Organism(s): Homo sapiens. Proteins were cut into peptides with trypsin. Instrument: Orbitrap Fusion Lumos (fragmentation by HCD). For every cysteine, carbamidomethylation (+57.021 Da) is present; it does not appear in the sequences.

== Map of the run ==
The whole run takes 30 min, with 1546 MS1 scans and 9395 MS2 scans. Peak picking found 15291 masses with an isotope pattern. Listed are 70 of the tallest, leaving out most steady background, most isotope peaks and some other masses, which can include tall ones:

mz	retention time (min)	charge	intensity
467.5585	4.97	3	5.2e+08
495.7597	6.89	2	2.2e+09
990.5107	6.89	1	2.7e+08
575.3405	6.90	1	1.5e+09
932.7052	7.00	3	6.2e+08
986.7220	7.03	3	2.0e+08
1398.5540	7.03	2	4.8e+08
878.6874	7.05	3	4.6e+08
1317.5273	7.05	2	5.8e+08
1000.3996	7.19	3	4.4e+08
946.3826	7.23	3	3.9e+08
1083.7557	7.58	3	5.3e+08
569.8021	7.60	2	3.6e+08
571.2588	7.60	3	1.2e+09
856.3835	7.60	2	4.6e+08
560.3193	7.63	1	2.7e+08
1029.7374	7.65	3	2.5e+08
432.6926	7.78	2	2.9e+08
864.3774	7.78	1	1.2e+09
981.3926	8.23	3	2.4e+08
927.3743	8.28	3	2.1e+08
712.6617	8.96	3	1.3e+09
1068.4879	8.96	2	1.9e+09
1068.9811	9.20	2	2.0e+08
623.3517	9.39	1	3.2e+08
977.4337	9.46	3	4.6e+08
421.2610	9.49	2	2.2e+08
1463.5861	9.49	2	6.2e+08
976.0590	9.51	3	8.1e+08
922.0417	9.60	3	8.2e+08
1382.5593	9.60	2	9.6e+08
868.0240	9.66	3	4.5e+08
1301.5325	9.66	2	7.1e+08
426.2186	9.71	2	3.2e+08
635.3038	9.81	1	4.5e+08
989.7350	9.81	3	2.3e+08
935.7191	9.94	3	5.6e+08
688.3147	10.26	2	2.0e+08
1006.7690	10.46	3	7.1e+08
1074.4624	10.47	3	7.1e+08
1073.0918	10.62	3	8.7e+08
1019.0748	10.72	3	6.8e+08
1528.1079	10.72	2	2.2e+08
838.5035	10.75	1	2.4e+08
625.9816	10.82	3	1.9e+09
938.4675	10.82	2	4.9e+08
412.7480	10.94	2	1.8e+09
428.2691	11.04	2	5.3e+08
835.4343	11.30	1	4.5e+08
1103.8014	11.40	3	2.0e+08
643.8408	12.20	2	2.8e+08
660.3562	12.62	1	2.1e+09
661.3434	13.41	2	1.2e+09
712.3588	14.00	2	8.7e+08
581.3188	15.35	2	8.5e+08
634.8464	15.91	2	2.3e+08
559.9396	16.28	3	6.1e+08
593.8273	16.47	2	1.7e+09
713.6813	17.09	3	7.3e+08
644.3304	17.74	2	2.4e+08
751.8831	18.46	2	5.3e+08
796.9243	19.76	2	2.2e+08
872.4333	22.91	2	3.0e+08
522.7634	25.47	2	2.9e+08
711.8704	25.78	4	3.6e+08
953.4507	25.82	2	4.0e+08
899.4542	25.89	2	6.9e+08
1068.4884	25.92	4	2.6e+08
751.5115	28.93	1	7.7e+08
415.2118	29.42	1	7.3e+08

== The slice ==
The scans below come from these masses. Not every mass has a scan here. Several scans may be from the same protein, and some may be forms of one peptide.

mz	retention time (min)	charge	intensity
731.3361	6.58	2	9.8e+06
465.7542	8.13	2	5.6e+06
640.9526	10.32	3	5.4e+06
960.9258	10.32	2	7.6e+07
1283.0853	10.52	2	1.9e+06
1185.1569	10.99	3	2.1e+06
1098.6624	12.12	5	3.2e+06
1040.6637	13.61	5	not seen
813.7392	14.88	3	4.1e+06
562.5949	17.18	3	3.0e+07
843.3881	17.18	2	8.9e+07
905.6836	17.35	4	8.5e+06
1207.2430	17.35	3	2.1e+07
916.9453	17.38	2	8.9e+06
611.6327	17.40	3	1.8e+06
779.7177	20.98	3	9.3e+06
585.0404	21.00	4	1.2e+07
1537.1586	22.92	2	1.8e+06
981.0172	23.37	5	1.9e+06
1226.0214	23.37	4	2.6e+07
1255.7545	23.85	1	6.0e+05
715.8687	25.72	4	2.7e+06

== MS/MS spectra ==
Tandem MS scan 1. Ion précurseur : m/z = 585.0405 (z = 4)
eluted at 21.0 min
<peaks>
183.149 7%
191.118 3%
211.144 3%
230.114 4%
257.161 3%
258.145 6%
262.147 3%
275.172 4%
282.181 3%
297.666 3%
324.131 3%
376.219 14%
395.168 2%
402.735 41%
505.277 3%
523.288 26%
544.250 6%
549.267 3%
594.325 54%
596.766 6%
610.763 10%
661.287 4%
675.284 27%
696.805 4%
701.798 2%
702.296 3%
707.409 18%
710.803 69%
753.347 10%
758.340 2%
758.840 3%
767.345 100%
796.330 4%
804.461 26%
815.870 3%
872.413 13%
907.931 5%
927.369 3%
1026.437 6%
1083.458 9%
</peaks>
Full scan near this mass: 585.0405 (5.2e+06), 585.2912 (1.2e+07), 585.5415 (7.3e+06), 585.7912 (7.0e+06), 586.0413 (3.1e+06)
Peptide: KGDTFSCMVGHEALPLAFTQK
How sure: very strong, 99%
Also possible: none
Labelled peaks:
<peaks>
183.149 7% int LP-CO
191.118 3% ?
211.144 3% int LP
230.114 4% int TQ
257.161 3% y2-H2O
258.145 6% y2-NH3
262.147 3% y4²⁺
275.172 4% y2
282.181 3% int ALP
297.666 3% y5²⁺
324.131 3% int GHE
376.219 14% y3
395.168 2% int GHEA
402.735 41% y7²⁺
505.277 3% y4-H2O
523.288 26% y4
544.250 6% b15³⁺
549.267 3% b5
594.325 54% y5
596.766 6% ?
610.763 10% b11²⁺
661.287 4% ?
675.284 27% b12²⁺
696.805 4% ?
701.798 2% b13-H2O²⁺
702.296 3% b13-NH3²⁺
707.409 18% y6
710.803 69% b13²⁺
753.347 10% ?
758.340 2% b14-H2O²⁺
758.840 3% b14-H2O²⁺ 13C
767.345 100% b14²⁺
796.330 4% b7
804.461 26% y7
815.870 3% b15²⁺
872.413 13% b16²⁺
907.931 5% b17²⁺
927.369 3% b8
1026.437 6% b9
1083.458 9% b10
</peaks>

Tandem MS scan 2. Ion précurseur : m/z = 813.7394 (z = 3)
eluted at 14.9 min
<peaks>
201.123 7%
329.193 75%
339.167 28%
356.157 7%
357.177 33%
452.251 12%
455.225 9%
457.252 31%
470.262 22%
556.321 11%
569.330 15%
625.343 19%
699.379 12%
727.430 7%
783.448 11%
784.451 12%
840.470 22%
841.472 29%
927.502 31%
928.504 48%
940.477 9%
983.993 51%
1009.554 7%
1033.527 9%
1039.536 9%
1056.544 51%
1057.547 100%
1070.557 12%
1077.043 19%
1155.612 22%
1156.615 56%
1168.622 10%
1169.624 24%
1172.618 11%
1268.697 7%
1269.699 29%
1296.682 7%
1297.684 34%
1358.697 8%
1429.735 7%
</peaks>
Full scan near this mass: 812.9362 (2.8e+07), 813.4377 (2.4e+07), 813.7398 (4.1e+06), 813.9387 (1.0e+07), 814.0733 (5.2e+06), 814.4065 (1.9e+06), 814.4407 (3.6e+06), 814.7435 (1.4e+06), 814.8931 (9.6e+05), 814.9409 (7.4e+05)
Peptide: ASQSVSSSYLAWYQQKPGQAPR
How sure: strong, 90%
Also possible: none
Labelled peaks:
<peaks>
201.123 7% ?
329.193 75% ?
339.167 28% ?
356.157 7% b4-H2O
357.177 33% ?
452.251 12% ?
455.225 9% b5-H2O
457.252 31% ?
470.262 22% ?
556.321 11% ?
569.330 15% ?
625.343 19% y6
699.379 12% ?
727.430 7% ?
783.448 11% ?
784.451 12% ?
840.470 22% ?
841.472 29% ?
927.502 31% ?
928.504 48% ?
940.477 9% y16²⁺
983.993 51% y17²⁺
1009.554 7% y9
1033.527 9% y18²⁺
1039.536 9% ?
1056.544 51% ?
1057.547 100% ?
1070.557 12% ?
1077.043 19% y19²⁺
1155.612 22% ?
1156.615 56% ?
1168.622 10% ?
1169.624 24% ?
1172.618 11% y10
1268.697 7% ?
1269.699 29% ?
1296.682 7% ?
1297.684 34% ?
1358.697 8% y11
1429.735 7% y12
</peaks>

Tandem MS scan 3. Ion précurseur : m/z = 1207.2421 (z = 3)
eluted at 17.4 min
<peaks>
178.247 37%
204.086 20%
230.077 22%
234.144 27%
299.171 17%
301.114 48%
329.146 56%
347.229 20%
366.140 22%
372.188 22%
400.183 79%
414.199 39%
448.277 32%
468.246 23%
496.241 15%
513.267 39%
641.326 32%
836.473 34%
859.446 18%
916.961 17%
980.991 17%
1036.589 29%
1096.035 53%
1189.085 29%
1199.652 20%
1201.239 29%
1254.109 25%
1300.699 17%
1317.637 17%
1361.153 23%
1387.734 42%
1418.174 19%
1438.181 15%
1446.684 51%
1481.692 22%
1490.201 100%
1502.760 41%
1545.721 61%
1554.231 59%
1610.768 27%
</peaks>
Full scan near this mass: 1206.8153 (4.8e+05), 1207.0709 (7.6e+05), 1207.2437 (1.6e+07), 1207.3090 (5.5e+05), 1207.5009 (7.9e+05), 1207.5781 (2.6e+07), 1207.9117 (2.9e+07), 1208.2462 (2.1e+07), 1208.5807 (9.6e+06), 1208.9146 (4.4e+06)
Peptide: VDNALQSGNSQESVTEQDSKDSTYSLSSTLTLSK
How sure: very strong, 99%
Also possible: none
Labelled peaks:
<peaks>
178.247 37% ?
204.086 20% ?
230.077 22% int DN
234.144 27% y2
299.171 17% int NAL
301.114 48% int DNA
329.146 56% b3
347.229 20% y3
366.140 22% ?
372.188 22% a4
400.183 79% b4
414.199 39% int DNAL
448.277 32% y4
468.246 23% ?
496.241 15% b5-NH3
513.267 39% b5
641.326 32% b6
836.473 34% y8
859.446 18% y16²⁺
916.961 17% y17²⁺
980.991 17% y18²⁺
1036.589 29% y10
1096.035 53% y20²⁺
1189.085 29% y22²⁺
1199.652 20% y11
1201.239 29% prec-H2O³⁺
1254.109 25% ?
1300.699 17% y12
1317.637 17% y24²⁺
1361.153 23% y25²⁺
1387.734 42% y13
1418.174 19% y26²⁺
1438.181 15% y27-NH3²⁺
1446.684 51% y27²⁺
1481.692 22% y28-NH3²⁺
1490.201 100% y28²⁺
1502.760 41% y14
1545.721 61% y29-NH3²⁺
1554.231 59% y29²⁺
1610.768 27% y30²⁺
</peaks>

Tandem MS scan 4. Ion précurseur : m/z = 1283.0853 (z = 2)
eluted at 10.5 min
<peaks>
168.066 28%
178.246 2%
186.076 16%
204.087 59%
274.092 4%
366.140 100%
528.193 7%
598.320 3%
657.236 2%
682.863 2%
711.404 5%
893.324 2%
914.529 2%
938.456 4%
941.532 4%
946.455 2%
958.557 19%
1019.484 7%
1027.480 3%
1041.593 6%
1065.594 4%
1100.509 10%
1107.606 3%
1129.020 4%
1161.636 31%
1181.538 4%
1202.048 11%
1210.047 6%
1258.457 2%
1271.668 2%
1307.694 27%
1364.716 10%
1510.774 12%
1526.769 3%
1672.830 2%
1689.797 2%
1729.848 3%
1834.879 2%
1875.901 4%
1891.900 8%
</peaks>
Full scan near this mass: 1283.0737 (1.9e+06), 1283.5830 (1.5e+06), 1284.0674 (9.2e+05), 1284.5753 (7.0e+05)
Peptide: LQKNNITK, glycosylated (about 1607 Da of glycan, composition uncertain)
How sure: strong, 90%
Also possible: none
Labelled peaks:
<peaks>
168.066 28% ox HexNAc-2H2O
178.246 2% ?
186.076 16% ox HexNAc-H2O
204.087 59% ox HexNAc
274.092 4% ?
366.140 100% ox HexHexNAc
528.193 7% ox Hex2HexNAc
598.320 3% b5
657.236 2% ?
682.863 2% Y2²⁺
711.404 5% b6
893.324 2% ?
914.529 2% ?
938.456 4% ?
941.532 4% ?
946.455 2% ?
958.557 19% Y0
1019.484 7% ?
1027.480 3% ?
1041.593 6% ?
1065.594 4% ?
1100.509 10% ?
1107.606 3% ?
1129.020 4% ?
1161.636 31% Y1
1181.538 4% ?
1202.048 11% ?
1210.047 6% ?
1258.457 2% ?
1271.668 2% ?
1307.694 27% Y1+Fuc
1364.716 10% Y2
1510.774 12% Y2+Fuc
1526.769 3% Y3
1672.830 2% ?
1689.797 2% ?
1729.848 3% ?
1834.879 2% ?
1875.901 4% ?
1891.900 8% ?
</peaks>

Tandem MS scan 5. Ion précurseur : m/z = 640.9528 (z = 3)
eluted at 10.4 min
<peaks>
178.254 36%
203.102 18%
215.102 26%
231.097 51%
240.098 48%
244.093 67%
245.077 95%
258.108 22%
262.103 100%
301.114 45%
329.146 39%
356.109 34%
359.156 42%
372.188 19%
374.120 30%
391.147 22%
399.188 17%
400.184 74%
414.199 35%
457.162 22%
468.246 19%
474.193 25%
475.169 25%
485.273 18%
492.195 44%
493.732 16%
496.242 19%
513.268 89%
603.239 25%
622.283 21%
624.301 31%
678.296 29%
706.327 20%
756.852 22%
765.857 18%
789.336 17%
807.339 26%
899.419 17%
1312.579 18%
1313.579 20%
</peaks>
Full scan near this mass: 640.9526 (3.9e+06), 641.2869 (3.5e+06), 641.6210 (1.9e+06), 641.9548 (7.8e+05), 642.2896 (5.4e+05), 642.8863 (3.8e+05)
Against scan 3, this peptide measures about 1698.87 Da lighter. Recurring here: scan 3's b3, b4 and b5.
Peptide: VDNALQSGNSQESVTEQD
How sure: very strong, 99%
Also possible: none
Labelled peaks:
<peaks>
178.254 36% ?
203.102 18% int TE-CO
215.102 26% b2
231.097 51% int TE
240.098 48% int QE-H2O
244.093 67% y2-H2O
245.077 95% y2-NH3
258.108 22% int QE
262.103 100% y2
301.114 45% int DNA
329.146 39% b3
356.109 34% ?
359.156 42% int TEQ
372.188 19% a4
374.120 30% y3-NH3
391.147 22% y3
399.188 17% ?
400.184 74% b4
414.199 35% int DNAL
457.162 22% ?
468.246 19% ?
474.193 25% ?
475.169 25% y4-NH3
485.273 18% a5
492.195 44% y4
493.732 16% ?
496.242 19% b5-NH3
513.268 89% b5
603.239 25% ?
622.283 21% ?
624.301 31% b6-NH3
678.296 29% y6
706.327 20% ?
756.852 22% ?
765.857 18% ?
789.336 17% ?
807.339 26% y7
899.419 17% b9
1312.579 18% b13-H2O
1313.579 20% b13-H2O 13C
</peaks>

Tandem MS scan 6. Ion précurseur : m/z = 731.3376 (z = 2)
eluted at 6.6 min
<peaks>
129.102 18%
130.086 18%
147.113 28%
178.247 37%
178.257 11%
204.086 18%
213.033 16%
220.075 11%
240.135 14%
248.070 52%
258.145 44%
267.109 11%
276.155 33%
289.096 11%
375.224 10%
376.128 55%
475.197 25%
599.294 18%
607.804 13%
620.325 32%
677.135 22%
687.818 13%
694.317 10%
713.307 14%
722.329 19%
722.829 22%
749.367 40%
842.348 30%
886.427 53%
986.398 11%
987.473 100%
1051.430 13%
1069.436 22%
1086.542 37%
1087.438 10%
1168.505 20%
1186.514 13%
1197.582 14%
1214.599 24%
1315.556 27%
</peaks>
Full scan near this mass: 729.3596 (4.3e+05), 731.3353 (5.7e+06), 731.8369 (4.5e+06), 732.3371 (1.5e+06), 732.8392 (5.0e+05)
Peptide: SCQVTHEGSTVEK
How sure: very strong, 99%
Also possible: none
Labelled peaks:
<peaks>
129.102 18% y1-H2O
130.086 18% y1-NH3
147.113 28% y1
178.247 37% ?
178.257 11% ?
204.086 18% ?
213.033 16% ?
220.075 11% a2
240.135 14% ?
248.070 52% b2
258.145 44% y2-H2O
267.109 11% int HE
276.155 33% y2
289.096 11% int CQ
375.224 10% y3
376.128 55% b3
475.197 25% b4
599.294 18% y11-NH3²⁺
607.804 13% y11²⁺
620.325 32% y6
677.135 22% ?
687.818 13% y12²⁺
694.317 10% ?
713.307 14% b6
722.329 19% prec-H2O²⁺
722.829 22% prec-NH3²⁺
749.367 40% y7
842.348 30% b7
886.427 53% y8
986.398 11% b9
987.473 100% y9
1051.430 13% ?
1069.436 22% b10-H2O
1086.542 37% y10
1087.438 10% b10
1168.505 20% b11-H2O
1186.514 13% b11
1197.582 14% y11-NH3
1214.599 24% y11
1315.556 27% b12
</peaks>

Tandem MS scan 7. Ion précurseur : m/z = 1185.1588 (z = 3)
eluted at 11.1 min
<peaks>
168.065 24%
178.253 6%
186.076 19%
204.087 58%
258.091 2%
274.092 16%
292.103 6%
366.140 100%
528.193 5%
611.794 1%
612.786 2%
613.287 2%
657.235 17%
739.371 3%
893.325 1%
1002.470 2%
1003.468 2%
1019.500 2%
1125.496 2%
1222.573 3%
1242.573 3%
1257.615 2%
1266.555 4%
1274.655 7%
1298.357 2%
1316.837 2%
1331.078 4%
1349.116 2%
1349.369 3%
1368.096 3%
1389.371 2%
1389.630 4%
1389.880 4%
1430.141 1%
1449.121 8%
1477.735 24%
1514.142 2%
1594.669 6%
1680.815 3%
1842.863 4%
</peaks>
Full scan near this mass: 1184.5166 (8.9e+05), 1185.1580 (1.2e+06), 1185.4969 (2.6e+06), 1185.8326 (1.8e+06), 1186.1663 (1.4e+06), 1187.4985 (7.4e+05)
Peptide: no peptide assigned

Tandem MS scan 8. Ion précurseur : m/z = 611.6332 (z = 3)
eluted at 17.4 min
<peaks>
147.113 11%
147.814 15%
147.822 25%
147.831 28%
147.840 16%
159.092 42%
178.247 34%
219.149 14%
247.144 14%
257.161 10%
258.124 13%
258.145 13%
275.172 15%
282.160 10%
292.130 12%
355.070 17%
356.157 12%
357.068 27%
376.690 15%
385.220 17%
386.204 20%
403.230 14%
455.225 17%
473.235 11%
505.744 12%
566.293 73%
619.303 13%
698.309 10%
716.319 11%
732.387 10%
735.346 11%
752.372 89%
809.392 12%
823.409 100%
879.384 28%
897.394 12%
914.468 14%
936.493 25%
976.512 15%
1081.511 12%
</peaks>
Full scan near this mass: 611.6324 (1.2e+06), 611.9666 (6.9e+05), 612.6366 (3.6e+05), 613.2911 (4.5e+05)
Against scan 2, the neutral mass is about 606.32 Da lighter. Shifted by that mass: that scan's y9 to 403.230 (y3 here), y10 to 566.293 (y4 here), y11 to 752.372 (y5 here), y12 to 823.409 (y6 here).
Peptide: ASQSVSSSYLAWYQQK
How sure: very strong, 99%
Also possible: none
Labelled peaks:
<peaks>
147.113 11% y1
147.814 15% ?
147.822 25% ?
147.831 28% ?
147.840 16% ?
159.092 42% Imm-W
178.247 34% ?
219.149 14% ?
247.144 14% ?
257.161 10% y2-H2O
258.124 13% int AW
258.145 13% y2-NH3
275.172 15% y2
282.160 10% ?
292.130 12% int YQ
355.070 17% ?
356.157 12% b4-H2O
357.068 27% ?
376.690 15% y5²⁺
385.220 17% y3-H2O
386.204 20% y3-NH3
403.230 14% y3
455.225 17% b5-H2O
473.235 11% b5
505.744 12% ?
566.293 73% y4
619.303 13% ?
698.309 10% ?
716.319 11% b8-H2O
732.387 10% ?
735.346 11% y5-NH3
752.372 89% y5
809.392 12% ?
823.409 100% y6
879.384 28% b9-H2O
897.394 12% b9
914.468 14% ?
936.493 25% y7
976.512 15% ?
1081.511 12% b11
</peaks>

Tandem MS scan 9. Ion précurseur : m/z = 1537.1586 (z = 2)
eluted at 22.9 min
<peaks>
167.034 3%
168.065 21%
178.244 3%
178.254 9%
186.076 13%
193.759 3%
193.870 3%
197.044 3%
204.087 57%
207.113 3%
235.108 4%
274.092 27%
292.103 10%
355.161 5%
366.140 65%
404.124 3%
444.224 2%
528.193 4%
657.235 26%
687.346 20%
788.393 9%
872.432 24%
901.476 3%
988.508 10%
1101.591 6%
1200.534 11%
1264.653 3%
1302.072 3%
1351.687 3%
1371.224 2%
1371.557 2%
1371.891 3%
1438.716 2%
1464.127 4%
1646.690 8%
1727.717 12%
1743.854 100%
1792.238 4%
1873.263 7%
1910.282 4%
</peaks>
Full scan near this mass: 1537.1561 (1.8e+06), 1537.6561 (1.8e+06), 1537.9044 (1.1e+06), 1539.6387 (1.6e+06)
Peptide: unidentified

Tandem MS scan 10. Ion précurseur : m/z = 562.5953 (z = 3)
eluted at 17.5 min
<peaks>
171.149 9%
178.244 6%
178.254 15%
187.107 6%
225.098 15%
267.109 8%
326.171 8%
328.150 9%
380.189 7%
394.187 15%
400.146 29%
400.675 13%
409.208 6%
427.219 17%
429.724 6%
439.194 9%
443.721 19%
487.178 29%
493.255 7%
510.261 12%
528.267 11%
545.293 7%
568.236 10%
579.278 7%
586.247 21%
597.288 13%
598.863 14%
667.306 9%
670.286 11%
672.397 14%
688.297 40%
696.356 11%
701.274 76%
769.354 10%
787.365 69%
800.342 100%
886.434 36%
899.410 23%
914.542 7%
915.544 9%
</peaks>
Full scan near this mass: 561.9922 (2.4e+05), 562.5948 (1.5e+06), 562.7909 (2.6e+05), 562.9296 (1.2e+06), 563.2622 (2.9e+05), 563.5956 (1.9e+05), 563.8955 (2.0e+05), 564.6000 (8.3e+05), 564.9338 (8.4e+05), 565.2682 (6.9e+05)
Peptide: TPEVTCVVVDVSHED
How sure: very strong, 99%
Also possible: none
Labelled peaks:
<peaks>
171.149 9% ?
178.244 6% ?
178.254 15% ?
187.107 6% int VS
225.098 15% int SH
267.109 8% int HE
326.171 8% int PEV
328.150 9% b3
380.189 7% ?
394.187 15% ?
400.146 29% y3
400.675 13% y7²⁺
409.208 6% b4-H2O
427.219 17% b4
429.724 6% ?
439.194 9% int DVSH
443.721 19% ?
487.178 29% y4
493.255 7% ?
510.261 12% b5-H2O
528.267 11% b5
545.293 7% ?
568.236 10% y5-H2O
579.278 7% ?
586.247 21% y5
597.288 13% ?
598.863 14% ?
667.306 9% ?
670.286 11% b6-H2O
672.397 14% ?
688.297 40% b6
696.356 11% ?
701.274 76% y6
769.354 10% b7-H2O
787.365 69% b7
800.342 100% y7
886.434 36% b8
899.410 23% y8
914.542 7% ?
915.544 9% ?
</peaks>

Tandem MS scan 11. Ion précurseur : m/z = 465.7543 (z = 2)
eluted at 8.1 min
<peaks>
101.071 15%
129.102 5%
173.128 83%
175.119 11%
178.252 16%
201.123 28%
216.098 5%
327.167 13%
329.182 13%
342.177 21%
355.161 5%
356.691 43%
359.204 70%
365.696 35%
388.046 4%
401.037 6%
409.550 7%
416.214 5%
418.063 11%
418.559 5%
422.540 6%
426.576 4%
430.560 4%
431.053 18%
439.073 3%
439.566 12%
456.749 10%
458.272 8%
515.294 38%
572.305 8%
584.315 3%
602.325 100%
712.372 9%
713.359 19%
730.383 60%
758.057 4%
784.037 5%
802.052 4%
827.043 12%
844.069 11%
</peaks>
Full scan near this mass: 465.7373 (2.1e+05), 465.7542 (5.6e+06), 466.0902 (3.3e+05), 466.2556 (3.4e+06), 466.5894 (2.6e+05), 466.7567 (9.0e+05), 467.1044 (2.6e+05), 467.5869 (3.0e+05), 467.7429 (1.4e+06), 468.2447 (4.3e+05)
Peptide: SLQSGVPSR
How sure: very strong, 99%
Also possible: none
Labelled peaks:
<peaks>
101.071 15% Imm-Q
129.102 5% ?
173.128 83% a2
175.119 11% y1
178.252 16% ?
201.123 28% b2
216.098 5% int QS
327.167 13% ?
329.182 13% b3
342.177 21% y3-NH3
355.161 5% ?
356.691 43% y7-H2O²⁺
359.204 70% y3
365.696 35% y7²⁺
388.046 4% ?
401.037 6% ?
409.550 7% ?
416.214 5% b4
418.063 11% ?
418.559 5% ?
422.540 6% ?
426.576 4% ?
430.560 4% ?
431.053 18% ?
439.073 3% ?
439.566 12% ?
456.749 10% prec-H2O²⁺
458.272 8% y4
515.294 38% y5
572.305 8% b6
584.315 3% y6-H2O
602.325 100% y6
712.372 9% y7-H2O
713.359 19% y7-NH3
730.383 60% y7
758.057 4% ?
784.037 5% ?
802.052 4% ?
827.043 12% ?
844.069 11% ?
</peaks>

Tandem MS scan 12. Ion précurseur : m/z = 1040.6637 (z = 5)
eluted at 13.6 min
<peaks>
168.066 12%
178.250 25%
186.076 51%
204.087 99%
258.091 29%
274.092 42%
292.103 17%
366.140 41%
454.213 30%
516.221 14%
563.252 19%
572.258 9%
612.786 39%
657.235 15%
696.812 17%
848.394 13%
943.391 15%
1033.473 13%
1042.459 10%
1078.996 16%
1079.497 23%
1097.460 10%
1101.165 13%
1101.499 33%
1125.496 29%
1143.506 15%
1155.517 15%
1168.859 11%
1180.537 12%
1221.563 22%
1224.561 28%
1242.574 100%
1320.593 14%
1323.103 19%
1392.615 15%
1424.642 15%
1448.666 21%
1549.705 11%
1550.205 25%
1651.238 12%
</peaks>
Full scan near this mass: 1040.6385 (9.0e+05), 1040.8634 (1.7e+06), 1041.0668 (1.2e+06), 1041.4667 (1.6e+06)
Peptide: no confident match

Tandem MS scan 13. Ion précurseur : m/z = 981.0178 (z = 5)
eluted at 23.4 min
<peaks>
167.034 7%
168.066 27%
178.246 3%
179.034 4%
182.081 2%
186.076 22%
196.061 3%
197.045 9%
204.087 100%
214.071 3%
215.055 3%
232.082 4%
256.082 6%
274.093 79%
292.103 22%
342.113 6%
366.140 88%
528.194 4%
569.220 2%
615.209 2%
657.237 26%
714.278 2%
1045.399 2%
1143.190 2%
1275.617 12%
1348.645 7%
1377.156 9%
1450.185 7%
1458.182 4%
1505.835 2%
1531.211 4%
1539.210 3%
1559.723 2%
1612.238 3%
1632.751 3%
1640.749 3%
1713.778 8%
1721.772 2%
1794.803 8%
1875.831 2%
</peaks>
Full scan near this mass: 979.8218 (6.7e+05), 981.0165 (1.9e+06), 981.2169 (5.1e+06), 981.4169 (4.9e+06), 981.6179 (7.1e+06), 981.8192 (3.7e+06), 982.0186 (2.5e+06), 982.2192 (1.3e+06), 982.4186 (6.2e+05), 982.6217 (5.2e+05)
Peptide: LAGKPTHVN(+2553.91)VSVVMAEVDGTCY
How sure: strong, 90%
Also possible: none
Labelled peaks:
<peaks>
167.034 7% ?
168.066 27% ox HexNAc-2H2O
178.246 3% ?
179.034 4% ?
182.081 2% y1
186.076 22% ox HexNAc-H2O
196.061 3% ?
197.045 9% ?
204.087 100% ox HexNAc
214.071 3% ?
215.055 3% ?
232.082 4% ?
256.082 6% ?
274.093 79% ox NeuAc-H2O
292.103 22% ox NeuAc
342.113 6% y2
366.140 88% ox HexHexNAc
528.194 4% ox Hex2HexNAc
569.220 2% ?
615.209 2% y5
657.237 26% ox HexHexNAcNeuAc
714.278 2% y6
1045.399 2% y9
1143.190 2% ?
1275.617 12% Y1²⁺
1348.645 7% Y1+Fuc²⁺
1377.156 9% Y2²⁺
1450.185 7% Y2+Fuc²⁺
1458.182 4% Y3²⁺
1505.835 2% ?
1531.211 4% ?
1539.210 3% Y4²⁺
1559.723 2% ?
1612.238 3% ?
1632.751 3% ?
1640.749 3% ?
1713.778 8% ?
1721.772 2% ?
1794.803 8% ?
1875.831 2% ?
</peaks>

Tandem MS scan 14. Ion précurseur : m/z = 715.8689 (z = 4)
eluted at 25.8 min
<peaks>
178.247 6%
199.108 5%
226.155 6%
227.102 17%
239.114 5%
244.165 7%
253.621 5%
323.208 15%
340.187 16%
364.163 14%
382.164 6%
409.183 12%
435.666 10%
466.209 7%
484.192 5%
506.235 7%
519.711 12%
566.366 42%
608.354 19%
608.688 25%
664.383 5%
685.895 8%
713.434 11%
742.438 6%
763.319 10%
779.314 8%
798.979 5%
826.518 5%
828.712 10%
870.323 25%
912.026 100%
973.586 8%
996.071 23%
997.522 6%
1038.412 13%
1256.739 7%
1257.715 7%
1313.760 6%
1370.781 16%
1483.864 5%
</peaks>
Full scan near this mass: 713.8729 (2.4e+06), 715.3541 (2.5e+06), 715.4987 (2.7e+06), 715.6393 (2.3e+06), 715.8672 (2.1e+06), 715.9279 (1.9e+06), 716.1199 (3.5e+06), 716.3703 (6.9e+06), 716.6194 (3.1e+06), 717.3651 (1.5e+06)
Peptide: THTCPP(+15.99)CPAPELLGGPSVFLFPPKPK
How sure: very weak, 35%
Also possible: THTCP(+15.99)PCPAPELLGGPSVFLFPPKPK, very weak, 35%
Labelled peaks, taking the likeliest candidate:
<peaks>
178.247 6% ?
199.108 5% int PE-CO
226.155 6% y2-H2O
227.102 17% int PE
239.114 5% b2
244.165 7% y2
253.621 5% ?
323.208 15% int PPK
340.187 16% int PEL
364.163 14% ?
382.164 6% ?
409.183 12% ?
435.666 10% b7²⁺
466.209 7% ?
484.192 5% b8²⁺
506.235 7% ?
519.711 12% b9²⁺
566.366 42% y5
608.354 19% y17³⁺
608.688 25% y17³⁺ 13C
664.383 5% y19³⁺
685.895 8% y13²⁺
713.434 11% y6
742.438 6% y14²⁺
763.319 10% ?
779.314 8% ?
798.979 5% y15²⁺
826.518 5% y7
828.712 10% ?
870.323 25% b7
912.026 100% y17²⁺
973.586 8% y8
996.071 23% y19²⁺
997.522 6% ?
1038.412 13% b9
1256.739 7% y11
1257.715 7% ?
1313.760 6% y12
1370.781 16% y13
1483.864 5% y14
</peaks>

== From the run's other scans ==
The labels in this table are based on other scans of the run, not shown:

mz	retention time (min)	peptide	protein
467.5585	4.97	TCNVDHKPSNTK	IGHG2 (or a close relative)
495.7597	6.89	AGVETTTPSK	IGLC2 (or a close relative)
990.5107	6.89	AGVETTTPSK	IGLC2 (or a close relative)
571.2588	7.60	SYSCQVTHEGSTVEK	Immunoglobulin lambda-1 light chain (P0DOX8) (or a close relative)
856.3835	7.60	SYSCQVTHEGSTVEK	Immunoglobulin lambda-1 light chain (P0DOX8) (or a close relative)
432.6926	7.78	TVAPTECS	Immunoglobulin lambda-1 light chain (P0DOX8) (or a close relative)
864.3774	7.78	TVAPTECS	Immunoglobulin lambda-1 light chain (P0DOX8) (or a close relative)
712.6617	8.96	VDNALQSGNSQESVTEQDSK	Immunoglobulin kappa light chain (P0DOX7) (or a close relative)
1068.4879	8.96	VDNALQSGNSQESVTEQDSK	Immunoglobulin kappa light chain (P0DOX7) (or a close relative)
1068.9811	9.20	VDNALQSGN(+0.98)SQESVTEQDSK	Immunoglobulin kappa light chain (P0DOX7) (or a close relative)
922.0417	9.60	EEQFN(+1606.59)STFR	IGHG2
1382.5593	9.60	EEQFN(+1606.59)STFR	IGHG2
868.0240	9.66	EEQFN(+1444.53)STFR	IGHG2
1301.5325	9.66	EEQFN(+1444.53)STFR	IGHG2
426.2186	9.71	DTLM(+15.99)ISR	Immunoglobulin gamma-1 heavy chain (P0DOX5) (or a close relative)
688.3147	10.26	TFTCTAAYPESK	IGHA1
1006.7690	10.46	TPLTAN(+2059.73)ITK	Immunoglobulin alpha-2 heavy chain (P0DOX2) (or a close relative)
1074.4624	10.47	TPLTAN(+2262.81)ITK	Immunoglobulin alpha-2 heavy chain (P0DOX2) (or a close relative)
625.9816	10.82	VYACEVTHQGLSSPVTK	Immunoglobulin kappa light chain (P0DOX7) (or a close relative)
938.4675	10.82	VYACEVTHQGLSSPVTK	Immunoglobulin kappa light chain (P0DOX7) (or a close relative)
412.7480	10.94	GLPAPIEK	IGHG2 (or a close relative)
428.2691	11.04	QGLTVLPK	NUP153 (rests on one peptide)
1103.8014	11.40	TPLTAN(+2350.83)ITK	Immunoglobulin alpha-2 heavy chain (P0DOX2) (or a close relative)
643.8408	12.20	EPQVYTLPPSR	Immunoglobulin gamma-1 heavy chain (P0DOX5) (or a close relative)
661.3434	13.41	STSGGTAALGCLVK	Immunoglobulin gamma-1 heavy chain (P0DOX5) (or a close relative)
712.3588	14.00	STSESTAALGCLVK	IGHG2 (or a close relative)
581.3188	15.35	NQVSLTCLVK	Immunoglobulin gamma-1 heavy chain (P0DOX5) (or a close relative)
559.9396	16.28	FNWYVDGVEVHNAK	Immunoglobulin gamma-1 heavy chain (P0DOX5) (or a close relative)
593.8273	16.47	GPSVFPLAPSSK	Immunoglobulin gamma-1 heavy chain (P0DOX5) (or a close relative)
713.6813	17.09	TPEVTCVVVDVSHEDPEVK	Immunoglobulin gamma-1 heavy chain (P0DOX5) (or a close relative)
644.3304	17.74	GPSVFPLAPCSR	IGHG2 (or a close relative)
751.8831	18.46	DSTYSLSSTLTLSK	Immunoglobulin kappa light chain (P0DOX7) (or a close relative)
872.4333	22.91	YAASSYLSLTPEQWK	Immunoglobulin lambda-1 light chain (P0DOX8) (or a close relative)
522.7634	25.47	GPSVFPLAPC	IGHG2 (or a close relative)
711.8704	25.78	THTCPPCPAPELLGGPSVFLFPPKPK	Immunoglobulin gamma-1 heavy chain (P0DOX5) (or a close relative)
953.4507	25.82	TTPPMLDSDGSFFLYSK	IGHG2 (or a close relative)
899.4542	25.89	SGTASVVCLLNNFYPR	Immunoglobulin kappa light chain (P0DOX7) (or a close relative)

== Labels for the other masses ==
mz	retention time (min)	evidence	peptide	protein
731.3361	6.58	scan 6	SCQVTHEGSTVEK	Immunoglobulin lambda-1 light chain (P0DOX8) (or a close relative)
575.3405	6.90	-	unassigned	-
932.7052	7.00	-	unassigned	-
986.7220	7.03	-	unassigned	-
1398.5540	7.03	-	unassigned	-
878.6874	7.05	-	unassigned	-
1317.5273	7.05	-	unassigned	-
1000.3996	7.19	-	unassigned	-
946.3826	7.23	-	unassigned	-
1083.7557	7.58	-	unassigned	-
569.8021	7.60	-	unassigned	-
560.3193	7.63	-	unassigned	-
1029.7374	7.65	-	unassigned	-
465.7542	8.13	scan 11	SLQSGVPSR	IGKV1-39 (or a close relative)
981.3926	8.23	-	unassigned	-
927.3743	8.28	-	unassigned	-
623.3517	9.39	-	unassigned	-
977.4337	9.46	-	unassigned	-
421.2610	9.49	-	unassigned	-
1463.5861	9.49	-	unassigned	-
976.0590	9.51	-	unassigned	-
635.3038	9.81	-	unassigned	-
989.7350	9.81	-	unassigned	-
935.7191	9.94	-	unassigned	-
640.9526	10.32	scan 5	VDNALQSGNSQESVTEQD	Immunoglobulin kappa light chain (P0DOX7) (or a close relative)
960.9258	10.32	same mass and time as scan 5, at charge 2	VDNALQSGNSQESVTEQD	Immunoglobulin kappa light chain (P0DOX7) (or a close relative)
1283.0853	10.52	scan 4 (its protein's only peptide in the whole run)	LQKNNITK with an N-glycan of about 1607 Da, composition not settled	EML6 (rests on one peptide)
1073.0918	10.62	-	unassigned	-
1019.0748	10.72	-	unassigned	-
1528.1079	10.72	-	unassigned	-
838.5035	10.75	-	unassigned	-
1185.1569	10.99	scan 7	unassigned	-
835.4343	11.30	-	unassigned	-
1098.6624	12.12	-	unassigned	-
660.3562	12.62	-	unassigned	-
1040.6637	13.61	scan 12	unassigned	-
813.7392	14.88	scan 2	ASQSVSSSYLAWYQQKPGQAPR	IGKV3-20
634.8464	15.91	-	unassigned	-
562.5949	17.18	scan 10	TPEVTCVVVDVSHED	Immunoglobulin gamma-1 heavy chain (P0DOX5) (or a close relative)
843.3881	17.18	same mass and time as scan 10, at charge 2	TPEVTCVVVDVSHED	Immunoglobulin gamma-1 heavy chain (P0DOX5) (or a close relative)
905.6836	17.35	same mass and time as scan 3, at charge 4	VDNALQSGNSQESVTEQDSKDSTYSLSSTLTLSK	Immunoglobulin kappa light chain (P0DOX7) (or a close relative)
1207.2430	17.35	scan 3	VDNALQSGNSQESVTEQDSKDSTYSLSSTLTLSK	Immunoglobulin kappa light chain (P0DOX7) (or a close relative)
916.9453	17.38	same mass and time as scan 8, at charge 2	ASQSVSSSYLAWYQQK	IGKV3-20 (or a close relative)
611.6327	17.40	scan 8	ASQSVSSSYLAWYQQK	IGKV3-20 (or a close relative)
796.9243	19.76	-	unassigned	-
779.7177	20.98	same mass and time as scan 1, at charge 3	KGDTFSCMVGHEALPLAFTQK	IGHA1
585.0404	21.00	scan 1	KGDTFSCMVGHEALPLAFTQK	IGHA1
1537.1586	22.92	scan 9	unassigned	-
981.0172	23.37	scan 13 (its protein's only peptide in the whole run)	LAGKPTHVN(+2553.91)VSVVMAEVDGTCY	IGHA1 (rests on one peptide)
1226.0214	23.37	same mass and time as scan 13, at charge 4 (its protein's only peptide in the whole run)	LAGKPTHVN(+2553.91)VSVVMAEVDGTCY	IGHA1 (rests on one peptide)
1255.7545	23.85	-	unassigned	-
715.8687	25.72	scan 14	THTCPP(+15.99)CPAPELLGGPSVFLFPPKPK (only a guess)	Immunoglobulin gamma-1 heavy chain (P0DOX5) (or a close relative), if the peptide is right
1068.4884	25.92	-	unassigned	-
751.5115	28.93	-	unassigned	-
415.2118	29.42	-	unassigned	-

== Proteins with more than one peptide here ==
- Scans 2 and 8: 2 peptides of Immunoglobulin kappa variable 3-20 (IGKV3-20, P01619). These scans cover residues 45-66 of its 116 residues. 1 of the peptides could also come from a close relative.
- Scans 3 and 5: 2 peptides of Immunoglobulin kappa light chain (P0DOX7). These scans cover residues 150-183 of its 214 residues. Each could also come from a close relative.